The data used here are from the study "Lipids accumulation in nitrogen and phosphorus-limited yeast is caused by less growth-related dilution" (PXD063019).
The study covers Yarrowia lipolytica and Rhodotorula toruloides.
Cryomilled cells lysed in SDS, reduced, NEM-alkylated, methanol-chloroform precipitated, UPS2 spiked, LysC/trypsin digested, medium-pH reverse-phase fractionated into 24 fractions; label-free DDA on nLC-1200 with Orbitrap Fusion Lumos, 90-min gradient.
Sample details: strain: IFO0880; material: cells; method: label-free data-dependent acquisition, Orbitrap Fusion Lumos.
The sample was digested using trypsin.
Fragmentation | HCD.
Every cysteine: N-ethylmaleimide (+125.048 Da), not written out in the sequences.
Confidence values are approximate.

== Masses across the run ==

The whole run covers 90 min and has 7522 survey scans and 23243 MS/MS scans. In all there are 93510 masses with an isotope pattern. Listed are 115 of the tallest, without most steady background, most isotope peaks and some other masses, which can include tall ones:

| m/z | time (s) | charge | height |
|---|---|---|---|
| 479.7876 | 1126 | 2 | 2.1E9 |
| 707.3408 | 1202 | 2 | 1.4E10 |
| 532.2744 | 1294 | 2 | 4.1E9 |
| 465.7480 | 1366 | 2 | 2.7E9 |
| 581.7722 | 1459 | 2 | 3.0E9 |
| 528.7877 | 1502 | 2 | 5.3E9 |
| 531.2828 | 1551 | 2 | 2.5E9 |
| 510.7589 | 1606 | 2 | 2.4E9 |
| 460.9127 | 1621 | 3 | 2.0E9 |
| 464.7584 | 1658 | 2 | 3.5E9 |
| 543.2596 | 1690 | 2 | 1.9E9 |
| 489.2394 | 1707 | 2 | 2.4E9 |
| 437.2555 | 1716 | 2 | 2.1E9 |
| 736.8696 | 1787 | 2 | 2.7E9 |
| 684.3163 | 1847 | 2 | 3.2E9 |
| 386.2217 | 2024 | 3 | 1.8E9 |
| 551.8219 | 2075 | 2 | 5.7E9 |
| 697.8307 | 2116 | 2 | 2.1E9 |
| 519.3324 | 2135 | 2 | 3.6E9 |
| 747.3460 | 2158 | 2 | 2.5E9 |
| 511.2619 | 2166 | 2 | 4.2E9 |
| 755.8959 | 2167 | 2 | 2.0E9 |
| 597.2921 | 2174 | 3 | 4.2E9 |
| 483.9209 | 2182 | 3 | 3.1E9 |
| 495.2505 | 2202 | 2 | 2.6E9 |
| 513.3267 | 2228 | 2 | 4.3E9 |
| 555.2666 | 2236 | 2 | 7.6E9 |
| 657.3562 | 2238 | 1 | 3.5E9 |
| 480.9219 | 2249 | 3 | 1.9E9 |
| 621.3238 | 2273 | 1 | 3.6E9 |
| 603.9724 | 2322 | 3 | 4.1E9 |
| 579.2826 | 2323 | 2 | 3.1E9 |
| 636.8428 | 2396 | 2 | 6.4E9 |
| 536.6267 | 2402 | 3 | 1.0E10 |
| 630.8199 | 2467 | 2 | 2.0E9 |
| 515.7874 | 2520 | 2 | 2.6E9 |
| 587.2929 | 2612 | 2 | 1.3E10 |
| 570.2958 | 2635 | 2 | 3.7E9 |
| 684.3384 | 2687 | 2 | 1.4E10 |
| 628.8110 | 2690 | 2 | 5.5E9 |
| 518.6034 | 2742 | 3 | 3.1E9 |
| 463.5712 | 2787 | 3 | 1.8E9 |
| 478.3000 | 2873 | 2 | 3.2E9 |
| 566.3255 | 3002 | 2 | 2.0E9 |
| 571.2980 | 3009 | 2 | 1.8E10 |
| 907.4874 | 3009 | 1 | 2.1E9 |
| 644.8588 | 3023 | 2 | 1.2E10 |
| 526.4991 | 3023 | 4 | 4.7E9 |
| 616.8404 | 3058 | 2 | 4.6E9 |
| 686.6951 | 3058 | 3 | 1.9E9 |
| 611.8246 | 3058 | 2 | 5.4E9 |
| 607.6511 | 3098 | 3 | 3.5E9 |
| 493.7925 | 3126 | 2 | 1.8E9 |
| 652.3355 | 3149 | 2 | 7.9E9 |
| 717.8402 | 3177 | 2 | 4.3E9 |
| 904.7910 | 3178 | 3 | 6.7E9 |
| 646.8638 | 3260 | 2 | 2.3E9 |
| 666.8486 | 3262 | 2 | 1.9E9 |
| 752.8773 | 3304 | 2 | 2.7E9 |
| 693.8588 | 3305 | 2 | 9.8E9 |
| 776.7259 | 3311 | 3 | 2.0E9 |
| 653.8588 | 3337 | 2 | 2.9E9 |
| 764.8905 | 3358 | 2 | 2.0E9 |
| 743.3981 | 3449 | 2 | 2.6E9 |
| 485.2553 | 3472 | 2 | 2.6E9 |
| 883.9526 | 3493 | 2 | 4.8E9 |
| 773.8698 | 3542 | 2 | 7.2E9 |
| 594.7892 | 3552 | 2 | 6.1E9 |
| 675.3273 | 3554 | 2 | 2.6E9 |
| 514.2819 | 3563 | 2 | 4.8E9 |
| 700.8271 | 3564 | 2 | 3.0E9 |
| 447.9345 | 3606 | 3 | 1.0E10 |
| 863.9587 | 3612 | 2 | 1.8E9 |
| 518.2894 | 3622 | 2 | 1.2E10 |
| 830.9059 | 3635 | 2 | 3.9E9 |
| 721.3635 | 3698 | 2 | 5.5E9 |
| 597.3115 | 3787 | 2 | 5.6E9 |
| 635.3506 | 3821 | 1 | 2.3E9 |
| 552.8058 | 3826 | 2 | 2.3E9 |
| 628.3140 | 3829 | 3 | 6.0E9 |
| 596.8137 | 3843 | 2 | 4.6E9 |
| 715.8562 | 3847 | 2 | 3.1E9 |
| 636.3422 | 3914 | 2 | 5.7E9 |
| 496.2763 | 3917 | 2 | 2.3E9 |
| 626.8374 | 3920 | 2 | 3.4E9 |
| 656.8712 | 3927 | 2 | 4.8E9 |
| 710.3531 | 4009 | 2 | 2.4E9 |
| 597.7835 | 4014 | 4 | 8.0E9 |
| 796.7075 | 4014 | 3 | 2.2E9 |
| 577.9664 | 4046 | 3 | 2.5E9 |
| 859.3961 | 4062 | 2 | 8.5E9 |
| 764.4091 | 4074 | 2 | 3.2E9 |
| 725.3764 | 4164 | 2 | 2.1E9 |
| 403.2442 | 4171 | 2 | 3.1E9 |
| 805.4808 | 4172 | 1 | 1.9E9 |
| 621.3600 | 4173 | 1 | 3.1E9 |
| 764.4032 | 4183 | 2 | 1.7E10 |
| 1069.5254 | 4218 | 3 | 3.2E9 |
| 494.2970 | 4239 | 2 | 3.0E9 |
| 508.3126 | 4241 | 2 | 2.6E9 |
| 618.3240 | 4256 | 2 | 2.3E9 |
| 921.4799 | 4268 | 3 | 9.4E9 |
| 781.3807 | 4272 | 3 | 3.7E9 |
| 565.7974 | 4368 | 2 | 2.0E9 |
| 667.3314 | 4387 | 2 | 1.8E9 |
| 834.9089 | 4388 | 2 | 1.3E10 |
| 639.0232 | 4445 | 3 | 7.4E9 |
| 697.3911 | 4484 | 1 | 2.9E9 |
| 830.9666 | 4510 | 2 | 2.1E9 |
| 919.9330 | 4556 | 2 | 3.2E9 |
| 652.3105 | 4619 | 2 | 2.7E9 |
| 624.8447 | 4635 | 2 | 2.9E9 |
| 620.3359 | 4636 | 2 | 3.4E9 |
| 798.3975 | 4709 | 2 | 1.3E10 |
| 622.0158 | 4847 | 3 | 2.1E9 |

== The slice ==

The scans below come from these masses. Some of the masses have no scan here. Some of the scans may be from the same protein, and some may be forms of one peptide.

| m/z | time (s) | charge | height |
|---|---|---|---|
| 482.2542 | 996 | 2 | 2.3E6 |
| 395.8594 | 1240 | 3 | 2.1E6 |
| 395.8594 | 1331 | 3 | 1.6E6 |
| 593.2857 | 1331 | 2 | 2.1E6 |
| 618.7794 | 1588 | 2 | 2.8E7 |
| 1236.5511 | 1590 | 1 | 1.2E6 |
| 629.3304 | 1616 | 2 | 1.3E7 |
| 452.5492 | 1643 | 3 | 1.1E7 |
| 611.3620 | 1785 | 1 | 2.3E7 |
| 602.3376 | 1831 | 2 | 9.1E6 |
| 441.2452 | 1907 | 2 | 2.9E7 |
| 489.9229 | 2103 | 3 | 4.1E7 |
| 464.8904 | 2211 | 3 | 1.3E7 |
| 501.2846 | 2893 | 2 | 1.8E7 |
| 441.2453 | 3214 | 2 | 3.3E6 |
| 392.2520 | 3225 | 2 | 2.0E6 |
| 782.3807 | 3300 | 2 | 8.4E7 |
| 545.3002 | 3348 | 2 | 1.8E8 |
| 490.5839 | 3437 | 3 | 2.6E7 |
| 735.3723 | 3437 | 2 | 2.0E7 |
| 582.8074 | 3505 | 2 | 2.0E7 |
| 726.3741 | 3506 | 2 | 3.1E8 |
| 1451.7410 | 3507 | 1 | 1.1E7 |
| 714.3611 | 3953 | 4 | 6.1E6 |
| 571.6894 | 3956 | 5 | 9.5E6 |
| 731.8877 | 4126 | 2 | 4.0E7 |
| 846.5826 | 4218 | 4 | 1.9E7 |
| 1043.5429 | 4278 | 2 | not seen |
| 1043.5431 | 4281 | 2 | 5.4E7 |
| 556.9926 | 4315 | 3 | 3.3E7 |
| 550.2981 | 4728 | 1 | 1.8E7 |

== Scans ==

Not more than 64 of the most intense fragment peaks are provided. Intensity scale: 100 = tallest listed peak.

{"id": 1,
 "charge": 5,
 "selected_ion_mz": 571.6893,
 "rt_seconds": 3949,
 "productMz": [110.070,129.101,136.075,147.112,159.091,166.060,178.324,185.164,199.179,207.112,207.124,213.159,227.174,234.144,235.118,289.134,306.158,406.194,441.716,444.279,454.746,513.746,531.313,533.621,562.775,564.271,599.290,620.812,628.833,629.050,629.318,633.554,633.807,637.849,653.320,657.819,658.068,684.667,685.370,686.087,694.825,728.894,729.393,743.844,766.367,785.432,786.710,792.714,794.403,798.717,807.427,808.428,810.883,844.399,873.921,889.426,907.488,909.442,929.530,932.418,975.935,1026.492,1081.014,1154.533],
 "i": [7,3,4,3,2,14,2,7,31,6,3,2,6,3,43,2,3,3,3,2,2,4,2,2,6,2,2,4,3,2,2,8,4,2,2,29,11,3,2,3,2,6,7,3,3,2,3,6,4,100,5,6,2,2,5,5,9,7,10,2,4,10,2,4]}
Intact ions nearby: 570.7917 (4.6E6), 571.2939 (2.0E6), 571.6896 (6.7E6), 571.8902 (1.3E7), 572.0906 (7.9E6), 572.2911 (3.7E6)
Peptide candidates: {"LIPHPGSTPHAFLMDITHDNESPLSK": "secure, 99%"}
From: Glycogen debranching enzyme (FGENESH: predicted gene_2.643, A0A0K3C9R9)
Peak assignments:
147.11,y1
234.14,y2
444.28,y4
531.31,y5
889.43,y8
1026.49,y9
513.75,y9(2+)
564.27,y10(2+)
620.81,y11(2+)
743.84,y13(2+)
873.92,y15(2+)
909.44,y16(2+)
684.67,y18(3+)
766.37,y21(3+)
798.72,y22(3+)
844.40,y23(3+)
227.17,b2
129.10,y1-H2O
785.43,b8-H2O
199.18,a2
207.12,int PH-CO
235.12,int PH
306.16,int PHA
110.07,imm H

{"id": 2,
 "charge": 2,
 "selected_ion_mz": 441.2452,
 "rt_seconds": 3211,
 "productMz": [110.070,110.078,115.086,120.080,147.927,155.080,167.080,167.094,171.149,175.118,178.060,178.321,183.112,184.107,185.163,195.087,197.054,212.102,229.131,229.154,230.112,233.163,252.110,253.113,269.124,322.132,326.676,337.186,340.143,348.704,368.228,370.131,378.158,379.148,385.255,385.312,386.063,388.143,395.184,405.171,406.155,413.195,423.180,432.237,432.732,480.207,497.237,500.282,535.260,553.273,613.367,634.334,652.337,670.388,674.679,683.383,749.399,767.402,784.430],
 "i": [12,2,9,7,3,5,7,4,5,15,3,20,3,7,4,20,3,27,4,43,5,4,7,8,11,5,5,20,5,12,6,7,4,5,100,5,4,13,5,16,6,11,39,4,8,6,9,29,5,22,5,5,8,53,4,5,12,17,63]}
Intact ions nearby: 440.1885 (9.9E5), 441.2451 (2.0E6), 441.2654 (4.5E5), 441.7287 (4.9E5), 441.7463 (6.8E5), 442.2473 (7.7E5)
Peptide candidates: {"GPGPALVDR": "uncertain, 50%", "PGGPALVDR": "outside chance, 20%"}
The order of two neighbouring residues is in doubt.
From: RNA helicase (FGENESH: predicted gene_1.663, A0A0K3C877), if the peptide is right
Peak assignments, taking the likeliest candidate:
175.12,y1
670.39,y6
155.08,b2
212.10,b3
184.11,a3
432.24,precursor-H2O(2+)
432.73,precursor-NH3(2+)

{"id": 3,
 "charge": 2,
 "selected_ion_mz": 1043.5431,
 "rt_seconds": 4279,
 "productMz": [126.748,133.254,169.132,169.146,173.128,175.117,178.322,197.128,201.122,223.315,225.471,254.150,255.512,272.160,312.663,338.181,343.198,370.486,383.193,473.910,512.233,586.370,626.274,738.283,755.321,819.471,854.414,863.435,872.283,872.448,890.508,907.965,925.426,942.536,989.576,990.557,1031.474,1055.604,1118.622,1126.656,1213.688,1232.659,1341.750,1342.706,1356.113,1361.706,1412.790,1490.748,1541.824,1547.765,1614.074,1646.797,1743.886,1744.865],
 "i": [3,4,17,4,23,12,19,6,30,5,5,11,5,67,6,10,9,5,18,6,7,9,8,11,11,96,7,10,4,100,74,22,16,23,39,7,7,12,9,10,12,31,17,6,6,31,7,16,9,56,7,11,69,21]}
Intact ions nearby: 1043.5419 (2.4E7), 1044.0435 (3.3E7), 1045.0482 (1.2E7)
Peptide candidates: {"SLAAPVGEENEVAPSLALYR": "secure, 99%"}
From: RNA helicase (FGENESH: predicted gene_1.663, A0A0K3C877)
Peak assignments:
175.12,y1
338.18,y2
819.47,y7
890.51,y8
989.58,y9
1118.62,y10
1232.66,y11
1361.71,y12
1490.75,y13
1547.77,y14
1743.89,y16
872.45,y16(2+)
907.97,y17(2+)
201.12,b2
272.16,b3
343.20,b4
854.41,b9
863.44,y16-H2O(2+)
254.15,b3-H2O
173.13,a2
169.13,int PV-CO
197.13,int PV
383.19,int PVGE
512.23,int PVGEE
626.27,int PVGEEN

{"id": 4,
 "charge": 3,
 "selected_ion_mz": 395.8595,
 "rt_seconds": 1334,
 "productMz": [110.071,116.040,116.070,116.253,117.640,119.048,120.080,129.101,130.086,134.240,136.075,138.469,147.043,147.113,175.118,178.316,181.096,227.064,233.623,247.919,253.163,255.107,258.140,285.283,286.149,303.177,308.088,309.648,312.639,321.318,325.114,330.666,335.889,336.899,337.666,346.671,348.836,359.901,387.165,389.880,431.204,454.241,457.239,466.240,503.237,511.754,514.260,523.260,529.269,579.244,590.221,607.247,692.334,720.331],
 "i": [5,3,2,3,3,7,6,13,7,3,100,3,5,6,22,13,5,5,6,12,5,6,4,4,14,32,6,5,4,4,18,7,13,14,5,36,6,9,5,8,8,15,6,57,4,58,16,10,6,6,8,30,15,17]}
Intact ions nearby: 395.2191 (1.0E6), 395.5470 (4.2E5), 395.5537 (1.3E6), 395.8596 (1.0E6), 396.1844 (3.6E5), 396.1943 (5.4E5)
Peptide candidates: {"YDRDGLYQR": "secure, 99%"}
From: Hydantoinase B/oxoprolinase domain-containing protein (AAT19DRAFT_9536, A0A2T0A2F8)
Peak assignments:
175.12,y1
303.18,y2
466.24,y3
233.62,y3(2+)
454.24,y7(2+)
511.75,y8(2+)
607.25,b5
720.33,b6
286.15,y2-NH3
503.24,y8-NH3(2+)
590.22,b5-NH3
692.33,a6
387.17,int DRD
136.08,imm Y

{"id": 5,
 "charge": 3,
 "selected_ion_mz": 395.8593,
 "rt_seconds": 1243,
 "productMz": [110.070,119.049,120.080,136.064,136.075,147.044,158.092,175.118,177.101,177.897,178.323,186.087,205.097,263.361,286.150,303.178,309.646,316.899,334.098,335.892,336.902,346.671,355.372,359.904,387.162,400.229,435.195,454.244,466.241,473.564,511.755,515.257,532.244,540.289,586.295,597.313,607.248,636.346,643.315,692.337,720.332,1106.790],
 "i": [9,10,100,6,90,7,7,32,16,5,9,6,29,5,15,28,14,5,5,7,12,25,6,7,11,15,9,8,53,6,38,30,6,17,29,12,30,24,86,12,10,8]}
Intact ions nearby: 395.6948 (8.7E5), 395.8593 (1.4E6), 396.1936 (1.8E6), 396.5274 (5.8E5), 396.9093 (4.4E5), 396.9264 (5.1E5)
Same precursor as scan 4, but 2 min earlier. Shared peaks include scan 4's b5, b6, y1, y2, y3, y7(2+) and y8(2+).
Peptide candidates: {"YDRDGLYQR": "secure, 99%"}
From: Hydantoinase B/oxoprolinase domain-containing protein (AAT19DRAFT_9536, A0A2T0A2F8)
Peak assignments:
175.12,y1
303.18,y2
466.24,y3
636.35,y5
454.24,y7(2+)
511.76,y8(2+)
435.20,b3
607.25,b5
720.33,b6
158.09,y1-NH3
286.15,y2-NH3
692.34,a6
387.16,int DRD
136.08,imm Y

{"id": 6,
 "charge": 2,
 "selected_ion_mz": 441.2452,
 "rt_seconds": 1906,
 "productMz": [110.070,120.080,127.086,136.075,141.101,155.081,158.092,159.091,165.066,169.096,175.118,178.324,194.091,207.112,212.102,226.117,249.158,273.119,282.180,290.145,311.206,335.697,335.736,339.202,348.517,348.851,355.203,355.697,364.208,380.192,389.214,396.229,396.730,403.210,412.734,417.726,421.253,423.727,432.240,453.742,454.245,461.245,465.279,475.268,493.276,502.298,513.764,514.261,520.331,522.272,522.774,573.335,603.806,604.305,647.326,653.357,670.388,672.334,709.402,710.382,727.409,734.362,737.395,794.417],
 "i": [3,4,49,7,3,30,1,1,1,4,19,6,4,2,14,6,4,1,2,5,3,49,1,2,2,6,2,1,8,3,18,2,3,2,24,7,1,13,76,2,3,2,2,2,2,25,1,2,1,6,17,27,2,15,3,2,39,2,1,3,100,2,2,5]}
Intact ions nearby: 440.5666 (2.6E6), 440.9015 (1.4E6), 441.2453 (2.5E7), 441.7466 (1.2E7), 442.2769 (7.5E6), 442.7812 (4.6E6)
Peptide candidates: {"GPGPALVDR": "secure, 99%"}
From: RNA helicase (FGENESH: predicted gene_1.663, A0A0K3C877)
Peak assignments:
175.12,y1
290.15,y2
389.21,y3
502.30,y4
573.34,y5
670.39,y6
335.70,y6(2+)
727.41,y7
364.21,y7(2+)
412.73,y8(2+)
155.08,b2
212.10,b3
380.19,b5
493.28,b6
158.09,y1-NH3
273.12,y2-NH3
653.36,y6-NH3
709.40,y7-H2O
710.38,y7-NH3
355.20,y7-H2O(2+)
355.70,y7-NH3(2+)
194.09,b3-H2O
475.27,b6-H2O
127.09,a2
465.28,a6
432.24,precursor-H2O(2+)
141.10,int PA-CO
169.10,int PA
226.12,int GPA
282.18,int PAL
339.20,int GPAL

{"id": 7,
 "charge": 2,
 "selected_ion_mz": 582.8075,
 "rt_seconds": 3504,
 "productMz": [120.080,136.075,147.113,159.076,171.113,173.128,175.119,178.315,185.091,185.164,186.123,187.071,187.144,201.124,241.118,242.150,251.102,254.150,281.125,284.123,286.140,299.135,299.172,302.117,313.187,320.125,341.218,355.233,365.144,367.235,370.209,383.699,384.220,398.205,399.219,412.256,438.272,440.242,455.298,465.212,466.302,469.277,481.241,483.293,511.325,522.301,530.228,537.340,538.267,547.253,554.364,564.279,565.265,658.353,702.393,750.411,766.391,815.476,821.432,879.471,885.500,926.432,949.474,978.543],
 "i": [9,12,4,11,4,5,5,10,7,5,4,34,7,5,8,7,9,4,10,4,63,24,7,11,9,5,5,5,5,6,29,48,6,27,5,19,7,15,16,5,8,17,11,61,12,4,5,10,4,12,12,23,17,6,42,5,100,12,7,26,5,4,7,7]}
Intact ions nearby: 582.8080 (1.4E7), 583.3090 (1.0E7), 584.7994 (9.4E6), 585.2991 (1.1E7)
Peptide candidates: {"DAVLPM[Oxidation]YALR": "secure, 98%"}
From: Complex I intermediate-associated protein 30 (CIA30)-domain containing protein (FGENESH: predicted gene_16.56, A0A0K3CNG1)
Peak assignments:
175.12,y1
522.30,y4
766.39,y6
383.70,y6(2+)
879.47,y7
440.24,y7(2+)
978.54,y8
187.07,b2
286.14,b3
399.22,b4
702.39,y6-CH4SO
815.48,y7-CH4SO
159.08,a2
136.08,imm Y

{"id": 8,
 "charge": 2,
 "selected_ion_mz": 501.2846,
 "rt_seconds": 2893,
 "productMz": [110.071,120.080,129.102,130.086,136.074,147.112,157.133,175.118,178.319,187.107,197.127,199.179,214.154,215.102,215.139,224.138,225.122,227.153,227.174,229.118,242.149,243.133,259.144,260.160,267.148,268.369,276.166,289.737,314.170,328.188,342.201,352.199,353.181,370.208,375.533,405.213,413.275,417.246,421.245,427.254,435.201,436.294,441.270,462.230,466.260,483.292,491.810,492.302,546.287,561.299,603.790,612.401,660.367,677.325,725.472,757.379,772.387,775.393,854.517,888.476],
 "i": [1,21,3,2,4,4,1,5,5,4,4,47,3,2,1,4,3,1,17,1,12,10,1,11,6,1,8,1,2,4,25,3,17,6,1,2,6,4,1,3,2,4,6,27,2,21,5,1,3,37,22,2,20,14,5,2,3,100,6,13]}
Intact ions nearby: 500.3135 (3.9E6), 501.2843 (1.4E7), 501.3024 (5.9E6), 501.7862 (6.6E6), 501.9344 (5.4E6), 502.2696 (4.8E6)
Peptide candidates: {"LLDVVGETR": "secure, 99%"}
From: Glycogen debranching enzyme (FGENESH: predicted gene_2.643, A0A0K3C9R9)
Peak assignments:
175.12,y1
276.17,y2
405.21,y3
462.23,y4
561.30,y5
660.37,y6
775.39,y7
888.48,y8
227.17,b2
342.20,b3
441.27,b4
757.38,y7-H2O
199.18,a2
413.28,a4
187.11,int DV-CO
215.10,int DV
229.12,int LD
314.17,int DVV
328.19,int LDV
427.25,int LDVV

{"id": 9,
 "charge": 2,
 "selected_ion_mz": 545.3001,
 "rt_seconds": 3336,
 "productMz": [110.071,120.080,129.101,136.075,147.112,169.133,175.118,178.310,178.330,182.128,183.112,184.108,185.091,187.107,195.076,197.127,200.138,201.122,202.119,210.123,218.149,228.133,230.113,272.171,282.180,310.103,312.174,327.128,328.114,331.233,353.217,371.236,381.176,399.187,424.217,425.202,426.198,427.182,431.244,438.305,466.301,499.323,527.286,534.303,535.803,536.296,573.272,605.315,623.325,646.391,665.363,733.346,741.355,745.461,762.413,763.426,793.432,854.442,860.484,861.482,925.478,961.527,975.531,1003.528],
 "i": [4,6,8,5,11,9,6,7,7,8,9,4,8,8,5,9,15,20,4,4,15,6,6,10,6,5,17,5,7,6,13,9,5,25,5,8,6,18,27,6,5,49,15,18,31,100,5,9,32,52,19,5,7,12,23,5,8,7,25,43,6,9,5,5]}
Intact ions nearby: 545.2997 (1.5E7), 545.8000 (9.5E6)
Peptide candidates: {"QTDVFPALAK": "secure, 99%"}
From: Glycogen debranching enzyme (FGENESH: predicted gene_2.643, A0A0K3C9R9)
Peak assignments:
147.11,y1
218.15,y2
331.23,y3
499.32,y5
646.39,y6
745.46,y7
860.48,y8
961.53,y9
230.11,b2
129.10,y1-H2O
200.14,y2-H2O
201.12,y2-NH3
327.13,b3-H2O
328.11,b3-NH3
426.20,b4-H2O
427.18,b4-NH3
741.36,b7-H2O
854.44,b8-H2O
925.48,b9-H2O
202.12,a2
536.30,precursor-H2O(2+)
282.18,int PAL
353.22,int PALA
120.08,imm F

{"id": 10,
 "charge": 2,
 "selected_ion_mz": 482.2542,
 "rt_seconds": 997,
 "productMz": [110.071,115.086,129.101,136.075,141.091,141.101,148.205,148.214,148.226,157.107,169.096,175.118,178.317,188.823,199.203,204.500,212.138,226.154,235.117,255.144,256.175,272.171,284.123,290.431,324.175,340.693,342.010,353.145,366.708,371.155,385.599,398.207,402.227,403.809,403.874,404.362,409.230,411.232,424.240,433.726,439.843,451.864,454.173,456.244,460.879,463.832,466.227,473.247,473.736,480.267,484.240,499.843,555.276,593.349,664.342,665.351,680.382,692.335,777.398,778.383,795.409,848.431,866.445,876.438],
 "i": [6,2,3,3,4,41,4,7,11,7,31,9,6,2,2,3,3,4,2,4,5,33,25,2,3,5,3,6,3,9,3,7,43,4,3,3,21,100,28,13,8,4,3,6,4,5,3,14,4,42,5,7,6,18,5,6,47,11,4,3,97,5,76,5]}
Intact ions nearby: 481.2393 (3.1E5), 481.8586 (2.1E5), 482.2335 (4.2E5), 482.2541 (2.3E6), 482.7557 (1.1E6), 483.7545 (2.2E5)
Peptide candidates: {"PADSLAHPR": "secure, 99%"}
From: Glycogen debranching enzyme (FGENESH: predicted gene_2.643, A0A0K3C9R9)
Peak assignments:
175.12,y1
272.17,y2
409.23,y3
480.27,y4
593.35,y5
680.38,y6
340.69,y6(2+)
795.41,y7
398.21,y7(2+)
866.45,y8
433.73,y8(2+)
169.10,b2
284.12,b3
371.16,b4
484.24,b5
555.28,b6
692.34,b7
157.11,y1-H2O
255.14,y2-NH3
777.40,y7-H2O
778.38,y7-NH3
848.43,y8-H2O
353.15,b4-H2O
466.23,b5-H2O
141.10,a2
456.24,a5
664.34,a7
473.25,precursor-H2O(2+)
473.74,precursor-NH3(2+)
235.12,int HP
110.07,imm H

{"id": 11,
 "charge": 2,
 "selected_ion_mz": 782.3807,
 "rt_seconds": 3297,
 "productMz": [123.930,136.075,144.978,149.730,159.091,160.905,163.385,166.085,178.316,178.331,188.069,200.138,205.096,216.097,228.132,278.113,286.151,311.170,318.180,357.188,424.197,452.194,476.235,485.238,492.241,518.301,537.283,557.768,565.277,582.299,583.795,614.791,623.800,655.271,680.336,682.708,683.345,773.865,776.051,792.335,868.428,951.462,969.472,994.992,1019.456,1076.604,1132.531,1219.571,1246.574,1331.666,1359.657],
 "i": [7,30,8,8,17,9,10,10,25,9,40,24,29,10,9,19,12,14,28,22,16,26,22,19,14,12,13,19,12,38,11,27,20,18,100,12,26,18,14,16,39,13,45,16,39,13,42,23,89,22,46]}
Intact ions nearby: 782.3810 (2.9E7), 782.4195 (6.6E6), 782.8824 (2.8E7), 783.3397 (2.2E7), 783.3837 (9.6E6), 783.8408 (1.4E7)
Peptide candidates: {"REAPQTGQTYNLW": "secure, 99%"}
From: RHTO0S03e09516g1_1 (RHTO0S_03e09516g, A0A061ASW7)
Peak assignments:
205.10,y1
318.18,y2
286.15,b2
357.19,b3
582.30,b5
683.35,b6
868.43,b8
969.47,b9
485.24,b9(2+)
1132.53,b10
1246.57,b11
623.80,b11(2+)
1359.66,b12
680.34,b12(2+)
565.28,b5-NH3
951.46,b9-H2O
476.24,b9-H2O(2+)
557.77,b10-H2O(2+)
614.79,b11-H2O(2+)
1331.67,a12
773.87,precursor-NH3(2+)
200.14,int NL-CO
228.13,int NL
278.11,int YN
492.24,int TYNL
136.08,imm Y
159.09,imm W

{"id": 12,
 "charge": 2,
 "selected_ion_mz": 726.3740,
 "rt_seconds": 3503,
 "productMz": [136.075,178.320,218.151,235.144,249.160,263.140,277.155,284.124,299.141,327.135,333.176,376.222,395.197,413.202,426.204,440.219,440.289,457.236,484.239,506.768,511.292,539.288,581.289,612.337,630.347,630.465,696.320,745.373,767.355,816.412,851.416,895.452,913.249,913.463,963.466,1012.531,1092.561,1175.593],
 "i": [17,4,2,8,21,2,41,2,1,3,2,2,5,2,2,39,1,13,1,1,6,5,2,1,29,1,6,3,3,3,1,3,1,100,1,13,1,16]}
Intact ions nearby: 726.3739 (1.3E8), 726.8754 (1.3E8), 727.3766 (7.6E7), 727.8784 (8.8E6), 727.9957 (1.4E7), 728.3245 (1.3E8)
Peptide candidates: {"LYYVPADPSLDAK": "secure, 99%"}
From: Glycogen debranching enzyme (FGENESH: predicted gene_2.643, A0A0K3C9R9)
Peak assignments:
218.15,y2
333.18,y3
630.35,y6
745.37,y7
816.41,y8
913.46,y9
457.24,y9(2+)
1012.53,y10
506.77,y10(2+)
1175.59,y11
277.16,b2
440.22,b3
539.29,b4
612.34,y6-H2O
895.45,y9-H2O
249.16,a2
511.29,a4
235.14,int YV-CO
263.14,int YV
284.12,int PAD
299.14,int YY-CO
327.14,int YY
413.20,int DPSL
426.20,int YYV
484.24,int PSLDA
136.08,imm Y

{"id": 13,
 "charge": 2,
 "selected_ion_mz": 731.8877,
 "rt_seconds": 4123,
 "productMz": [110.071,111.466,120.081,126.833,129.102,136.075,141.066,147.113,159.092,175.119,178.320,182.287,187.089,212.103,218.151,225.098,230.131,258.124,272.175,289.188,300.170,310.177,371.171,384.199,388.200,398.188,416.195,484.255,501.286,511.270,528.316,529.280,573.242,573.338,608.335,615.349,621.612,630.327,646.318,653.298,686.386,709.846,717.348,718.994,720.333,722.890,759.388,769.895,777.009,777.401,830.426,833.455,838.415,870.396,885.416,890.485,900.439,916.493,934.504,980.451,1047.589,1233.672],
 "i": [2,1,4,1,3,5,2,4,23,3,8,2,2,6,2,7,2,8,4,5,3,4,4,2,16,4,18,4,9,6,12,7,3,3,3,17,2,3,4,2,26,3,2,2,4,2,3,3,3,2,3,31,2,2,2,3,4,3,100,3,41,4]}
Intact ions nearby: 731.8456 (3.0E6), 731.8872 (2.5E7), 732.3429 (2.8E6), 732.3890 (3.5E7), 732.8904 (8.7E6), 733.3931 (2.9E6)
Peptide candidates: {"GTAWITFASPAAAAK": "secure, 99%"}
From: RHTO0S21e00276g1_1 (RHTO0S_21e00276g, A0A061BLL1)
Peak assignments:
147.11,y1
218.15,y2
289.19,y3
528.32,y6
615.35,y7
686.39,y8
833.46,y9
934.50,y10
1047.59,y11
1233.67,y12
416.20,b4
529.28,b5
630.33,b6
777.40,b7
129.10,y1-H2O
916.49,y10-H2O
608.34,y12-H2O(2+)
141.07,b2-H2O
212.10,b3-H2O
398.19,b4-H2O
511.27,b5-H2O
759.39,b7-H2O
830.43,b8-H2O
388.20,a4
501.29,a5
722.89,precursor-H2O(2+)
230.13,int AW-CO
258.12,int AW
272.18,int WI-CO
300.17,int WI
120.08,imm F
159.09,imm W

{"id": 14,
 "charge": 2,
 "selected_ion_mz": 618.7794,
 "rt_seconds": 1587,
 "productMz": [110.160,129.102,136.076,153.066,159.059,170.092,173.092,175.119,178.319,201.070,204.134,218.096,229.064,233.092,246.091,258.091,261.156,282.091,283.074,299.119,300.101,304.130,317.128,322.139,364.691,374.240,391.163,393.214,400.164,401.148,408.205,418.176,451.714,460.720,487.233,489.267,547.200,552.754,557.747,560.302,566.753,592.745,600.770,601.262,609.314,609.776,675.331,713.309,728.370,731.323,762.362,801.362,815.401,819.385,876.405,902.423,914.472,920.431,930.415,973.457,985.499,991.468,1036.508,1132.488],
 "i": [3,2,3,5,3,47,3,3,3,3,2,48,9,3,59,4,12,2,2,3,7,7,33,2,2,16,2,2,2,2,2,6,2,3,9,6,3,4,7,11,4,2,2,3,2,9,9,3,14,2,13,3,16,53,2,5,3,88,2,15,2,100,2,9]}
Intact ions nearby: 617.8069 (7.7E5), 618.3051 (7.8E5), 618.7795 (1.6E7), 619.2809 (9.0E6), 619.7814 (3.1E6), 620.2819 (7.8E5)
Peptide candidates: {"NMATGSDADLGGK": "secure, 99%"}
From: Complex I intermediate-associated protein 30 (CIA30)-domain containing protein (FGENESH: predicted gene_16.56, A0A0K3CNG1)
Peak assignments:
204.13,y2
261.16,y3
374.24,y4
489.27,y5
560.30,y6
675.33,y7
762.36,y8
819.39,y9
920.43,y10
460.72,y10(2+)
991.47,y11
246.09,b2
317.13,b3
418.18,b4
129.10,y1-H2O
902.42,y10-H2O
451.71,y10-H2O(2+)
973.46,y11-H2O
487.23,y11-H2O(2+)
552.75,y12-H2O(2+)
229.06,b2-NH3
299.12,b3-H2O
300.10,b3-NH3
400.16,b4-H2O
401.15,b4-NH3
218.10,a2
609.78,precursor-H2O(2+)
173.09,int AT
Likely interfering peptide: YSAVSPAGAGAER [z=2] - y1 175.12, b3 322.14, y8 728.37, y9 815.40, y10 914.47

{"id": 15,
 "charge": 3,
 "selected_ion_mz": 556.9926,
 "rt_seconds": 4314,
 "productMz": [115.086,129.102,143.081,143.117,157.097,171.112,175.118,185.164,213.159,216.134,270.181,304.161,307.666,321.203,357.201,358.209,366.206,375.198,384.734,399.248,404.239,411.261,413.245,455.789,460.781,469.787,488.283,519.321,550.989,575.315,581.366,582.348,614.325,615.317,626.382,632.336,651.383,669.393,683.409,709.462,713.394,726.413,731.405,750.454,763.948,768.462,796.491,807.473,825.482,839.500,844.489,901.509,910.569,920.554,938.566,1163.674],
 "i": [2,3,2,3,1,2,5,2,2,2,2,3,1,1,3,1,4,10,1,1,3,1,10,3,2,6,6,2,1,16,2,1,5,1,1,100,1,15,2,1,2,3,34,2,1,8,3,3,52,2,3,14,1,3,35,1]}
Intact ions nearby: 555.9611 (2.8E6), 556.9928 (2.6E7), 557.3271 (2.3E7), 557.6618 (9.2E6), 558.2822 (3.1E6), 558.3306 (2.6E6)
Peptide candidates: {"AASKPTLVGLVGSLAER": "secure, 99%"}
From: Hydantoinase B/oxoprolinase domain-containing protein (AAT19DRAFT_9536, A0A2T0A2F8)
Peak assignments:
175.12,y1
304.16,y2
375.20,y3
488.28,y4
575.32,y5
632.34,y6
731.41,y7
366.21,y7(2+)
844.49,y8
901.51,y9
763.95,y15(2+)
143.08,b2
358.21,b4
669.39,b7
768.46,b8
384.73,b8(2+)
825.48,b9
413.25,b9(2+)
938.57,b10
469.79,b10(2+)
519.32,b11(2+)
683.41,b15(2+)
614.33,y6-H2O
307.67,y6-H2O(2+)
713.39,y7-H2O
357.20,y7-H2O(2+)
651.38,b7-H2O
750.45,b8-H2O
807.47,b9-H2O
404.24,b9-H2O(2+)
920.55,b10-H2O
460.78,b10-H2O(2+)
1163.67,b13-H2O
582.35,b13-H2O(2+)
115.09,a2
910.57,a10
550.99,precursor-H2O(3+)
129.10,int VG-CO
143.12,int GL-CO
157.10,int VG
171.11,int GL
185.16,int LV-CO
213.16,int LV
216.13,int SK
270.18,int LVG
411.26,int PTLV
581.37,int PTLVGL

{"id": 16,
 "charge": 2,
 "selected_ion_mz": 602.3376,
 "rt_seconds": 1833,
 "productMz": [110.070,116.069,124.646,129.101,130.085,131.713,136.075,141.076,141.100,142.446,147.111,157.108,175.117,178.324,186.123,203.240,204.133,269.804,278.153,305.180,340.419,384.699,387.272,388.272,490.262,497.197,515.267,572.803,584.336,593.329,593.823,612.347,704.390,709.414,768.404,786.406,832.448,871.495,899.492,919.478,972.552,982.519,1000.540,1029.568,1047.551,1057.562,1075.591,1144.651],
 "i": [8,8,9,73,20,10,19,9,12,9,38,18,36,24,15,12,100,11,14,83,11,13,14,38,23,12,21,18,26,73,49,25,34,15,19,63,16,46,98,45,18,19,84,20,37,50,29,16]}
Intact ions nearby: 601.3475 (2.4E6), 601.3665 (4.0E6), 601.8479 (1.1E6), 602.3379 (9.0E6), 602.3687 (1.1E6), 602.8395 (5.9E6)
Peptide candidates: {"RPSSIASSLTGK": "probable, 95%"}
From: BY PROTMAP: gi|472587294|gb|EMS24793.1| Sec1 family protein [Rhodosporidium toruloides NP11] gi|647401221|emb|CDR47304.1| RHTO0S14e01970g1_1 [Rhodosporidium toruloides] (FGENESH: predicted gene_2.581, A0A0K3CEC5)
Peak assignments:
147.11,y1
204.13,y2
305.18,y3
1047.55,y11
612.35,b6
786.41,b8
899.49,b9
1000.54,b10
1057.56,b11
129.10,y1-H2O
130.09,y1-NH3
186.12,y2-H2O
1029.57,y11-H2O
768.40,b8-H2O
384.70,b8-H2O(2+)
982.52,b10-H2O
871.50,a9
593.33,precursor-H2O(2+)
593.82,precursor-NH3(2+)

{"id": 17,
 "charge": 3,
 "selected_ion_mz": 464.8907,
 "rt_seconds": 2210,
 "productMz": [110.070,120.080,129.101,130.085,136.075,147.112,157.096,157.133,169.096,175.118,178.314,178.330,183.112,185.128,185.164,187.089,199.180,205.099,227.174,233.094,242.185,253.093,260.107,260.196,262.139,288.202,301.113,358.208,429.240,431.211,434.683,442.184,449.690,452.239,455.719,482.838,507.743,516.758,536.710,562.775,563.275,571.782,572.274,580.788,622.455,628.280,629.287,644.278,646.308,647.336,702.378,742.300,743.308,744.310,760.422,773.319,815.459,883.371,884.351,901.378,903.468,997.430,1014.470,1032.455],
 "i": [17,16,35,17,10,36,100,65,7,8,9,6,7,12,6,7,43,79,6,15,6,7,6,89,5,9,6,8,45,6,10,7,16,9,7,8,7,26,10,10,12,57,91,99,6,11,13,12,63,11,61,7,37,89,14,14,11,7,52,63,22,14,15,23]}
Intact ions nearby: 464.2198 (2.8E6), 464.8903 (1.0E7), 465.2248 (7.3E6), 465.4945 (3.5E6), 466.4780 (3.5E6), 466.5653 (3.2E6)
Peptide candidates: {"TMQEGWREDLK": "secure, 98%"}
From: SWI5-dependent HO expression protein 3 (AAT19DRAFT_16414, A0A2T0A3B5)
Peak assignments:
147.11,y1
260.20,y2
903.47,y7
452.24,y7(2+)
516.76,y8(2+)
580.79,y9(2+)
646.31,y10(2+)
431.21,y10(3+)
233.09,b2
129.10,y1-H2O
130.09,y1-NH3
242.19,y2-H2O
571.78,y9-H2O(2+)
572.27,y9-NH3(2+)
205.10,a2

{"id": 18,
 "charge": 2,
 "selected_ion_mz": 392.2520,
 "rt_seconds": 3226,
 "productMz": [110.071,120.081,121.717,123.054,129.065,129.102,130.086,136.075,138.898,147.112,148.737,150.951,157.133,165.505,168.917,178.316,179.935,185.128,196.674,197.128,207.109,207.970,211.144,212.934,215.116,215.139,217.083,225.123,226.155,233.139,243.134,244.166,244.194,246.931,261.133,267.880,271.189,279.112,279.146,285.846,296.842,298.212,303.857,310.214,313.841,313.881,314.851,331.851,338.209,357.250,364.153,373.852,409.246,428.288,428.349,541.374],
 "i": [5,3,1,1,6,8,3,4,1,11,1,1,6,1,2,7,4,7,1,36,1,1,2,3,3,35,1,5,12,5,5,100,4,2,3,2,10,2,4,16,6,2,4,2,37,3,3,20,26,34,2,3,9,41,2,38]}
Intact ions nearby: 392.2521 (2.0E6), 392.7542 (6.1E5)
Peptide candidates: {"EILALPK": "probable, 95%"}
From: TauD/TfdA-like domain-containing protein (AAT19DRAFT_14698, A0A2T0A8L0)
Peak assignments:
147.11,y1
244.17,y2
357.25,y3
428.29,y4
541.37,y5
271.19,y5(2+)
243.13,b2
129.10,y1-H2O
130.09,y1-NH3
226.16,y2-H2O
225.12,b2-H2O
338.21,b3-H2O
409.25,b4-H2O
215.14,a2
157.13,int LA-CO
185.13,int LA
211.14,int LP
298.21,int ILA

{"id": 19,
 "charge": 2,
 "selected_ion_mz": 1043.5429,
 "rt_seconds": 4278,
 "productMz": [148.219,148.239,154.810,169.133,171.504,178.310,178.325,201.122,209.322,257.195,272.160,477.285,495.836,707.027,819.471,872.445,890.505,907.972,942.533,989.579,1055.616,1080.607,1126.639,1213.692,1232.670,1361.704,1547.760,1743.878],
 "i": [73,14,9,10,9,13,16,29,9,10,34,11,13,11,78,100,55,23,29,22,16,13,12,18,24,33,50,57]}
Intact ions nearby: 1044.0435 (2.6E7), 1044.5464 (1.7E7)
The same precursor as scan 3 and at about the same time. The peaks in common include scan 3's y8, y9, y11, y12, y14, y16, y16(2+) and y17(2+).
Peptide candidates: {"SLAAPVGEENEVAPSLALYR": "probable, 90%"}
From: RNA helicase (FGENESH: predicted gene_1.663, A0A0K3C877)
Peak assignments:
819.47,y7
890.51,y8
989.58,y9
1232.67,y11
1361.70,y12
1547.76,y14
1743.88,y16
872.45,y16(2+)
907.97,y17(2+)
201.12,b2
272.16,b3

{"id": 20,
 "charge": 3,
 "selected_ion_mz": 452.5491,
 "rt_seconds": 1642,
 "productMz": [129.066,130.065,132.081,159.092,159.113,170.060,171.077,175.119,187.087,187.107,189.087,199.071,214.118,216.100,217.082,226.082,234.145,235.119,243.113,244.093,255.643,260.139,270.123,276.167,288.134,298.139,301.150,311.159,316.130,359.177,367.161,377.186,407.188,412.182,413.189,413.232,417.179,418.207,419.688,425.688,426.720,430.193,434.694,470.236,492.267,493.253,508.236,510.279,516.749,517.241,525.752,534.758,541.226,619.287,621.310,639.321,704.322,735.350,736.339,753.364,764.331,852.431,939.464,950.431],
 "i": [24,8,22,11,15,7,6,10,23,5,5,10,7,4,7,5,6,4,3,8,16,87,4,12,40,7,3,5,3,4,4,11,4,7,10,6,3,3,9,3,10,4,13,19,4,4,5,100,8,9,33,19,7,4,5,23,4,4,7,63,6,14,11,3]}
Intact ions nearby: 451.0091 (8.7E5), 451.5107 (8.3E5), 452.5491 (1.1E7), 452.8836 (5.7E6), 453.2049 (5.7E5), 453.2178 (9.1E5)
Peptide candidates: {"TWESVNEPHTR": "secure, 99%"}
From: Proteophosphoglycan ppg4 (AAT19DRAFT_13073, A0A2T0ADH0)
Peak assignments:
175.12,y1
276.17,y2
510.28,y4
255.64,y4(2+)
639.32,y5
753.36,y6
377.19,y6(2+)
852.43,y7
426.72,y7(2+)
939.46,y8
470.24,y8(2+)
534.76,y9(2+)
288.13,b2
417.18,b3
492.27,y4-H2O
493.25,y4-NH3
621.31,y5-H2O
311.16,y5-H2O(2+)
735.35,y6-H2O
736.34,y6-NH3
418.21,y7-NH3(2+)
525.75,y9-H2O(2+)
619.29,y10-NH3(2+)
270.12,b2-H2O
260.14,a2
159.11,int SV-CO
187.11,int SV
189.09,int ES-CO
199.07,int ES-H2O
214.12,int VN
216.10,int NE-CO
217.08,int ES
226.08,int NE-H2O
235.12,int PH
244.09,int NE
301.15,int SVN
316.13,int WE
430.19,int ESVN
159.09,imm W

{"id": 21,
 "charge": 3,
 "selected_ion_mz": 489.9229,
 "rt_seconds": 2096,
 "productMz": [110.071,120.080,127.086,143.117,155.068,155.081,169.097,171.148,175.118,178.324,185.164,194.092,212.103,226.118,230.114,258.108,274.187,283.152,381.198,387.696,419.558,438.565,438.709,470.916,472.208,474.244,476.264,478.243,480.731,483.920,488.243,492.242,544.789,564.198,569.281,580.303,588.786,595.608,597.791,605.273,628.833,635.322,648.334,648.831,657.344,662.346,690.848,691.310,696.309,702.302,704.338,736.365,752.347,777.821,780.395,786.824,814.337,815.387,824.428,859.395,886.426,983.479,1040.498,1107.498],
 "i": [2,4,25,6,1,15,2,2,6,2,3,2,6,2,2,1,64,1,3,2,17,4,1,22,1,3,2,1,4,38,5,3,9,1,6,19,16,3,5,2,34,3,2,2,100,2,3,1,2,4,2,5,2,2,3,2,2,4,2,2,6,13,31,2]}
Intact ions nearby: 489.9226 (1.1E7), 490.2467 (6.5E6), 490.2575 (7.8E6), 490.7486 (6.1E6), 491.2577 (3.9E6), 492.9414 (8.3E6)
Against scan 6, the neutral mass is about 586.27 Da heavier. Shared peaks include that scan's b2, b3 and y1. Shifted by that mass, divided by the ion's charge: scan 6's y6(2+) to 628.83 (y11(2+) here), y7(2+) to 657.34 (y12(2+) here).
Peptide candidates: {"GPGPALVDRDTDVR": "secure, 99%"}
From: RNA helicase (FGENESH: predicted gene_1.663, A0A0K3C877)
Peak assignments:
175.12,y1
274.19,y2
381.20,y6(2+)
438.71,y7(2+)
488.24,y8(2+)
544.79,y9(2+)
580.30,y10(2+)
628.83,y11(2+)
419.56,y11(3+)
657.34,y12(2+)
438.57,y12(3+)
470.92,y13(3+)
155.08,b2
212.10,b3
597.79,b12(2+)
859.40,y7-NH3
648.33,y12-H2O(2+)
648.83,y12-NH3(2+)
194.09,b3-H2O
588.79,b12-H2O(2+)
127.09,a2
483.92,precursor-H2O(3+)
169.10,int PA
226.12,int GPA

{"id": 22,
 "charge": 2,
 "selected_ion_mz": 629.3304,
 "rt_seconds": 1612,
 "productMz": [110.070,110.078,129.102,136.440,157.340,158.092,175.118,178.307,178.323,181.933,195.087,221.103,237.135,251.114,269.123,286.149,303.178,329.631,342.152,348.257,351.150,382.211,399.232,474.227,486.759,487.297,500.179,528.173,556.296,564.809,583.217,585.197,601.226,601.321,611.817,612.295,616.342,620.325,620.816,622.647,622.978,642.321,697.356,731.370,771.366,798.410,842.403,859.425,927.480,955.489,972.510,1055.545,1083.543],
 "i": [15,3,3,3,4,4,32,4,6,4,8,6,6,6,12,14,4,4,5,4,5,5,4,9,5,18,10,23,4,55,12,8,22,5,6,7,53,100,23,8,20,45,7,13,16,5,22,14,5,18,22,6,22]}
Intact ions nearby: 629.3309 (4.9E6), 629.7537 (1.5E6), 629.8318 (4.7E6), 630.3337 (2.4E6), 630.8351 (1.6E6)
Peptide candidates: {"ERLQDEALQR": "secure, 99%"}
From: SWI5-dependent HO expression protein 3 (AAT19DRAFT_16414, A0A2T0A3B5)
Peak assignments:
175.12,y1
303.18,y2
487.30,y4
616.34,y5
731.37,y6
859.43,y7
972.51,y8
486.76,y8(2+)
564.81,y9(2+)
286.15,b2
399.23,b3
642.32,b5
771.37,b6
842.40,b7
955.49,b8
1083.54,b9
158.09,y1-NH3
556.30,y9-NH3(2+)
269.12,b2-NH3
382.21,b3-NH3
1055.55,a9
620.33,precursor-H2O(2+)
620.82,precursor-NH3(2+)

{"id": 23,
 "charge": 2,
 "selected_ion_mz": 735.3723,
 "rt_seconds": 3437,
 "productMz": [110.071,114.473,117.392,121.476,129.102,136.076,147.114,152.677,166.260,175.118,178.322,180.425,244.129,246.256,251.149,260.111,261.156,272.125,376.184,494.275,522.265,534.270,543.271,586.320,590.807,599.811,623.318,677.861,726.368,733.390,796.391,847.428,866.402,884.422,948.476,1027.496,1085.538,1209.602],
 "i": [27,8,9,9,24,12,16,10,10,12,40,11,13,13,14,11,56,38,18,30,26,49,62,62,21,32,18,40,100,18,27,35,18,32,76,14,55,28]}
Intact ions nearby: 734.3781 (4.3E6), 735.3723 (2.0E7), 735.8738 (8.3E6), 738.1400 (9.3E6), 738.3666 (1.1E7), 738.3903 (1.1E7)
Peptide candidates: {"N[Deamidated]GVLHTNFPLDGGK": "secure, 99%"}
From: Glycogen debranching enzyme (FGENESH: predicted gene_2.643, A0A0K3C9R9)
Peak assignments:
147.11,y1
261.16,y3
376.18,y4
586.32,y6
733.39,y7
847.43,y8
948.48,y9
1085.54,y10
543.27,y10(2+)
599.81,y11(2+)
677.86,y13(2+)
272.13,b3
522.27,b5
623.32,b6
884.42,b8
1209.60,b11
129.10,y1-H2O
534.27,y10-H2O(2+)
590.81,y11-H2O(2+)
866.40,b8-H2O
244.13,a3
494.28,a5
726.37,precursor-H2O(2+)
251.15,int LH
110.07,imm H

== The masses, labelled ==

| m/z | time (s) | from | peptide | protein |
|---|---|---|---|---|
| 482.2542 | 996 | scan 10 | PADSLAHPR | Glycogen debranching enzyme (A0A0K3C9R9) |
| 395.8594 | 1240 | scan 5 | YDRDGLYQR | Hydantoinase B/oxoprolinase domain-containing protein (A0A2T0A2F8) |
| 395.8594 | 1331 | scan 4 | YDRDGLYQR | Hydantoinase B/oxoprolinase domain-containing protein (A0A2T0A2F8) |
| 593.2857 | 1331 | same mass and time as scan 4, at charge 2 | YDRDGLYQR | Hydantoinase B/oxoprolinase domain-containing protein (A0A2T0A2F8) |
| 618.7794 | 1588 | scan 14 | NMATGSDADLGGK | Complex I intermediate-associated protein 30 (CIA30)-domain containing protein (A0A0K3CNG1) |
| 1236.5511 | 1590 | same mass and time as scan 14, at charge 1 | NMATGSDADLGGK | Complex I intermediate-associated protein 30 (CIA30)-domain containing protein (A0A0K3CNG1) |
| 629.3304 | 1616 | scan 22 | ERLQDEALQR | SWI5-dependent HO expression protein 3 (A0A2T0A3B5) |
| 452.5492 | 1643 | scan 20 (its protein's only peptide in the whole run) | TWESVNEPHTR | Proteophosphoglycan ppg4 (A0A2T0ADH0) (rests on one peptide) |
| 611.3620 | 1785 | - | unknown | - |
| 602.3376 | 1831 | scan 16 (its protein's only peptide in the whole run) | RPSSIASSLTGK | BY PROTMAP: gi|472587294|gb|EMS24793.1| Sec1 family protein [Rhodosporidium toruloides NP11] gi|647401221|emb|CDR47304.1| RHTO0S14e01970g1_1 [Rhodosporidium toruloides] (A0A0K3CEC5) (rests on one peptide) |
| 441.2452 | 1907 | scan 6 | GPGPALVDR | RNA helicase (A0A0K3C877) |
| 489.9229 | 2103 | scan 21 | GPGPALVDRDTDVR | RNA helicase (A0A0K3C877) |
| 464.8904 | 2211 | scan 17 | TMQEGWREDLK | SWI5-dependent HO expression protein 3 (A0A2T0A3B5) |
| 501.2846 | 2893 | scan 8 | LLDVVGETR | Glycogen debranching enzyme (A0A0K3C9R9) |
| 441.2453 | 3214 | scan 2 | GPGPALVDR (uncertain) | RNA helicase (A0A0K3C877), if the peptide is right |
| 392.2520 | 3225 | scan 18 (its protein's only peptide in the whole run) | EILALPK | TauD/TfdA-like domain-containing protein (A0A2T0A8L0) (rests on one peptide) |
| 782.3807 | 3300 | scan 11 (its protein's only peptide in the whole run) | REAPQTGQTYNLW | RHTO0S03e09516g1_1 (A0A061ASW7) (rests on one peptide) |
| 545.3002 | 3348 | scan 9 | QTDVFPALAK | Glycogen debranching enzyme (A0A0K3C9R9) |
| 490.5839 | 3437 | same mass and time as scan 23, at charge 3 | N[Deamidated]GVLHTNFPLDGGK | Glycogen debranching enzyme (A0A0K3C9R9) |
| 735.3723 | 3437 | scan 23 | N[Deamidated]GVLHTNFPLDGGK | Glycogen debranching enzyme (A0A0K3C9R9) |
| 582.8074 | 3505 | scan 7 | DAVLPM[Oxidation]YALR | Complex I intermediate-associated protein 30 (CIA30)-domain containing protein (A0A0K3CNG1) |
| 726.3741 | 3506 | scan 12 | LYYVPADPSLDAK | Glycogen debranching enzyme (A0A0K3C9R9) |
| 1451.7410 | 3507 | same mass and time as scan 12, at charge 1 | LYYVPADPSLDAK | Glycogen debranching enzyme (A0A0K3C9R9) |
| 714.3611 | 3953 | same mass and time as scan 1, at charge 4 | LIPHPGSTPHAFLMDITHDNESPLSK | Glycogen debranching enzyme (A0A0K3C9R9) |
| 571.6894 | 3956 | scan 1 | LIPHPGSTPHAFLMDITHDNESPLSK | Glycogen debranching enzyme (A0A0K3C9R9) |
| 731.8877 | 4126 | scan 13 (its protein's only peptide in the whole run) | GTAWITFASPAAAAK | RHTO0S21e00276g1_1 (A0A061BLL1) (rests on one peptide) |
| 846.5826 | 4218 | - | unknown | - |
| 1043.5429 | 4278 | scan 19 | SLAAPVGEENEVAPSLALYR | RNA helicase (A0A0K3C877) |
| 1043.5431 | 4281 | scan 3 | SLAAPVGEENEVAPSLALYR | RNA helicase (A0A0K3C877) |
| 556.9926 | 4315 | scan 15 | AASKPTLVGLVGSLAER | Hydantoinase B/oxoprolinase domain-containing protein (A0A2T0A2F8) |
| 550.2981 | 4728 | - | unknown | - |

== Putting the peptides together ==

- Scans 1, 8, 9, 10, 12 and 23: 6 peptides of Glycogen debranching enzyme (FGENESH: predicted gene_2.643, A0A0K3C9R9). These scans cover residues 25-33, 91-104, 715-740, 773-781, 1037-1046 and 1387-1399 of its 1598 residues.
- Scans 3, 6, 19 and 21: 3 peptides of RNA helicase (FGENESH: predicted gene_1.663, A0A0K3C877). These scans cover residues 197-210 and 664-683 of its 903 residues. Scan 2 may belong here too.
- Scans 4, 5 and 15: 2 peptides of Hydantoinase B/oxoprolinase domain-containing protein (AAT19DRAFT_9536, A0A2T0A2F8). These scans cover residues 173-181 and 561-577 of its 584 residues.
- Scans 7 and 14: 2 peptides of Complex I intermediate-associated protein 30 (CIA30)-domain containing protein (FGENESH: predicted gene_16.56, A0A0K3CNG1). These scans cover residues 33-42 and 49-61 of its 249 residues.
- Scans 17 and 22: 2 peptides of SWI5-dependent HO expression protein 3 (AAT19DRAFT_16414, A0A2T0A3B5). These scans cover residues 337-346 and 402-412 of its 529 residues.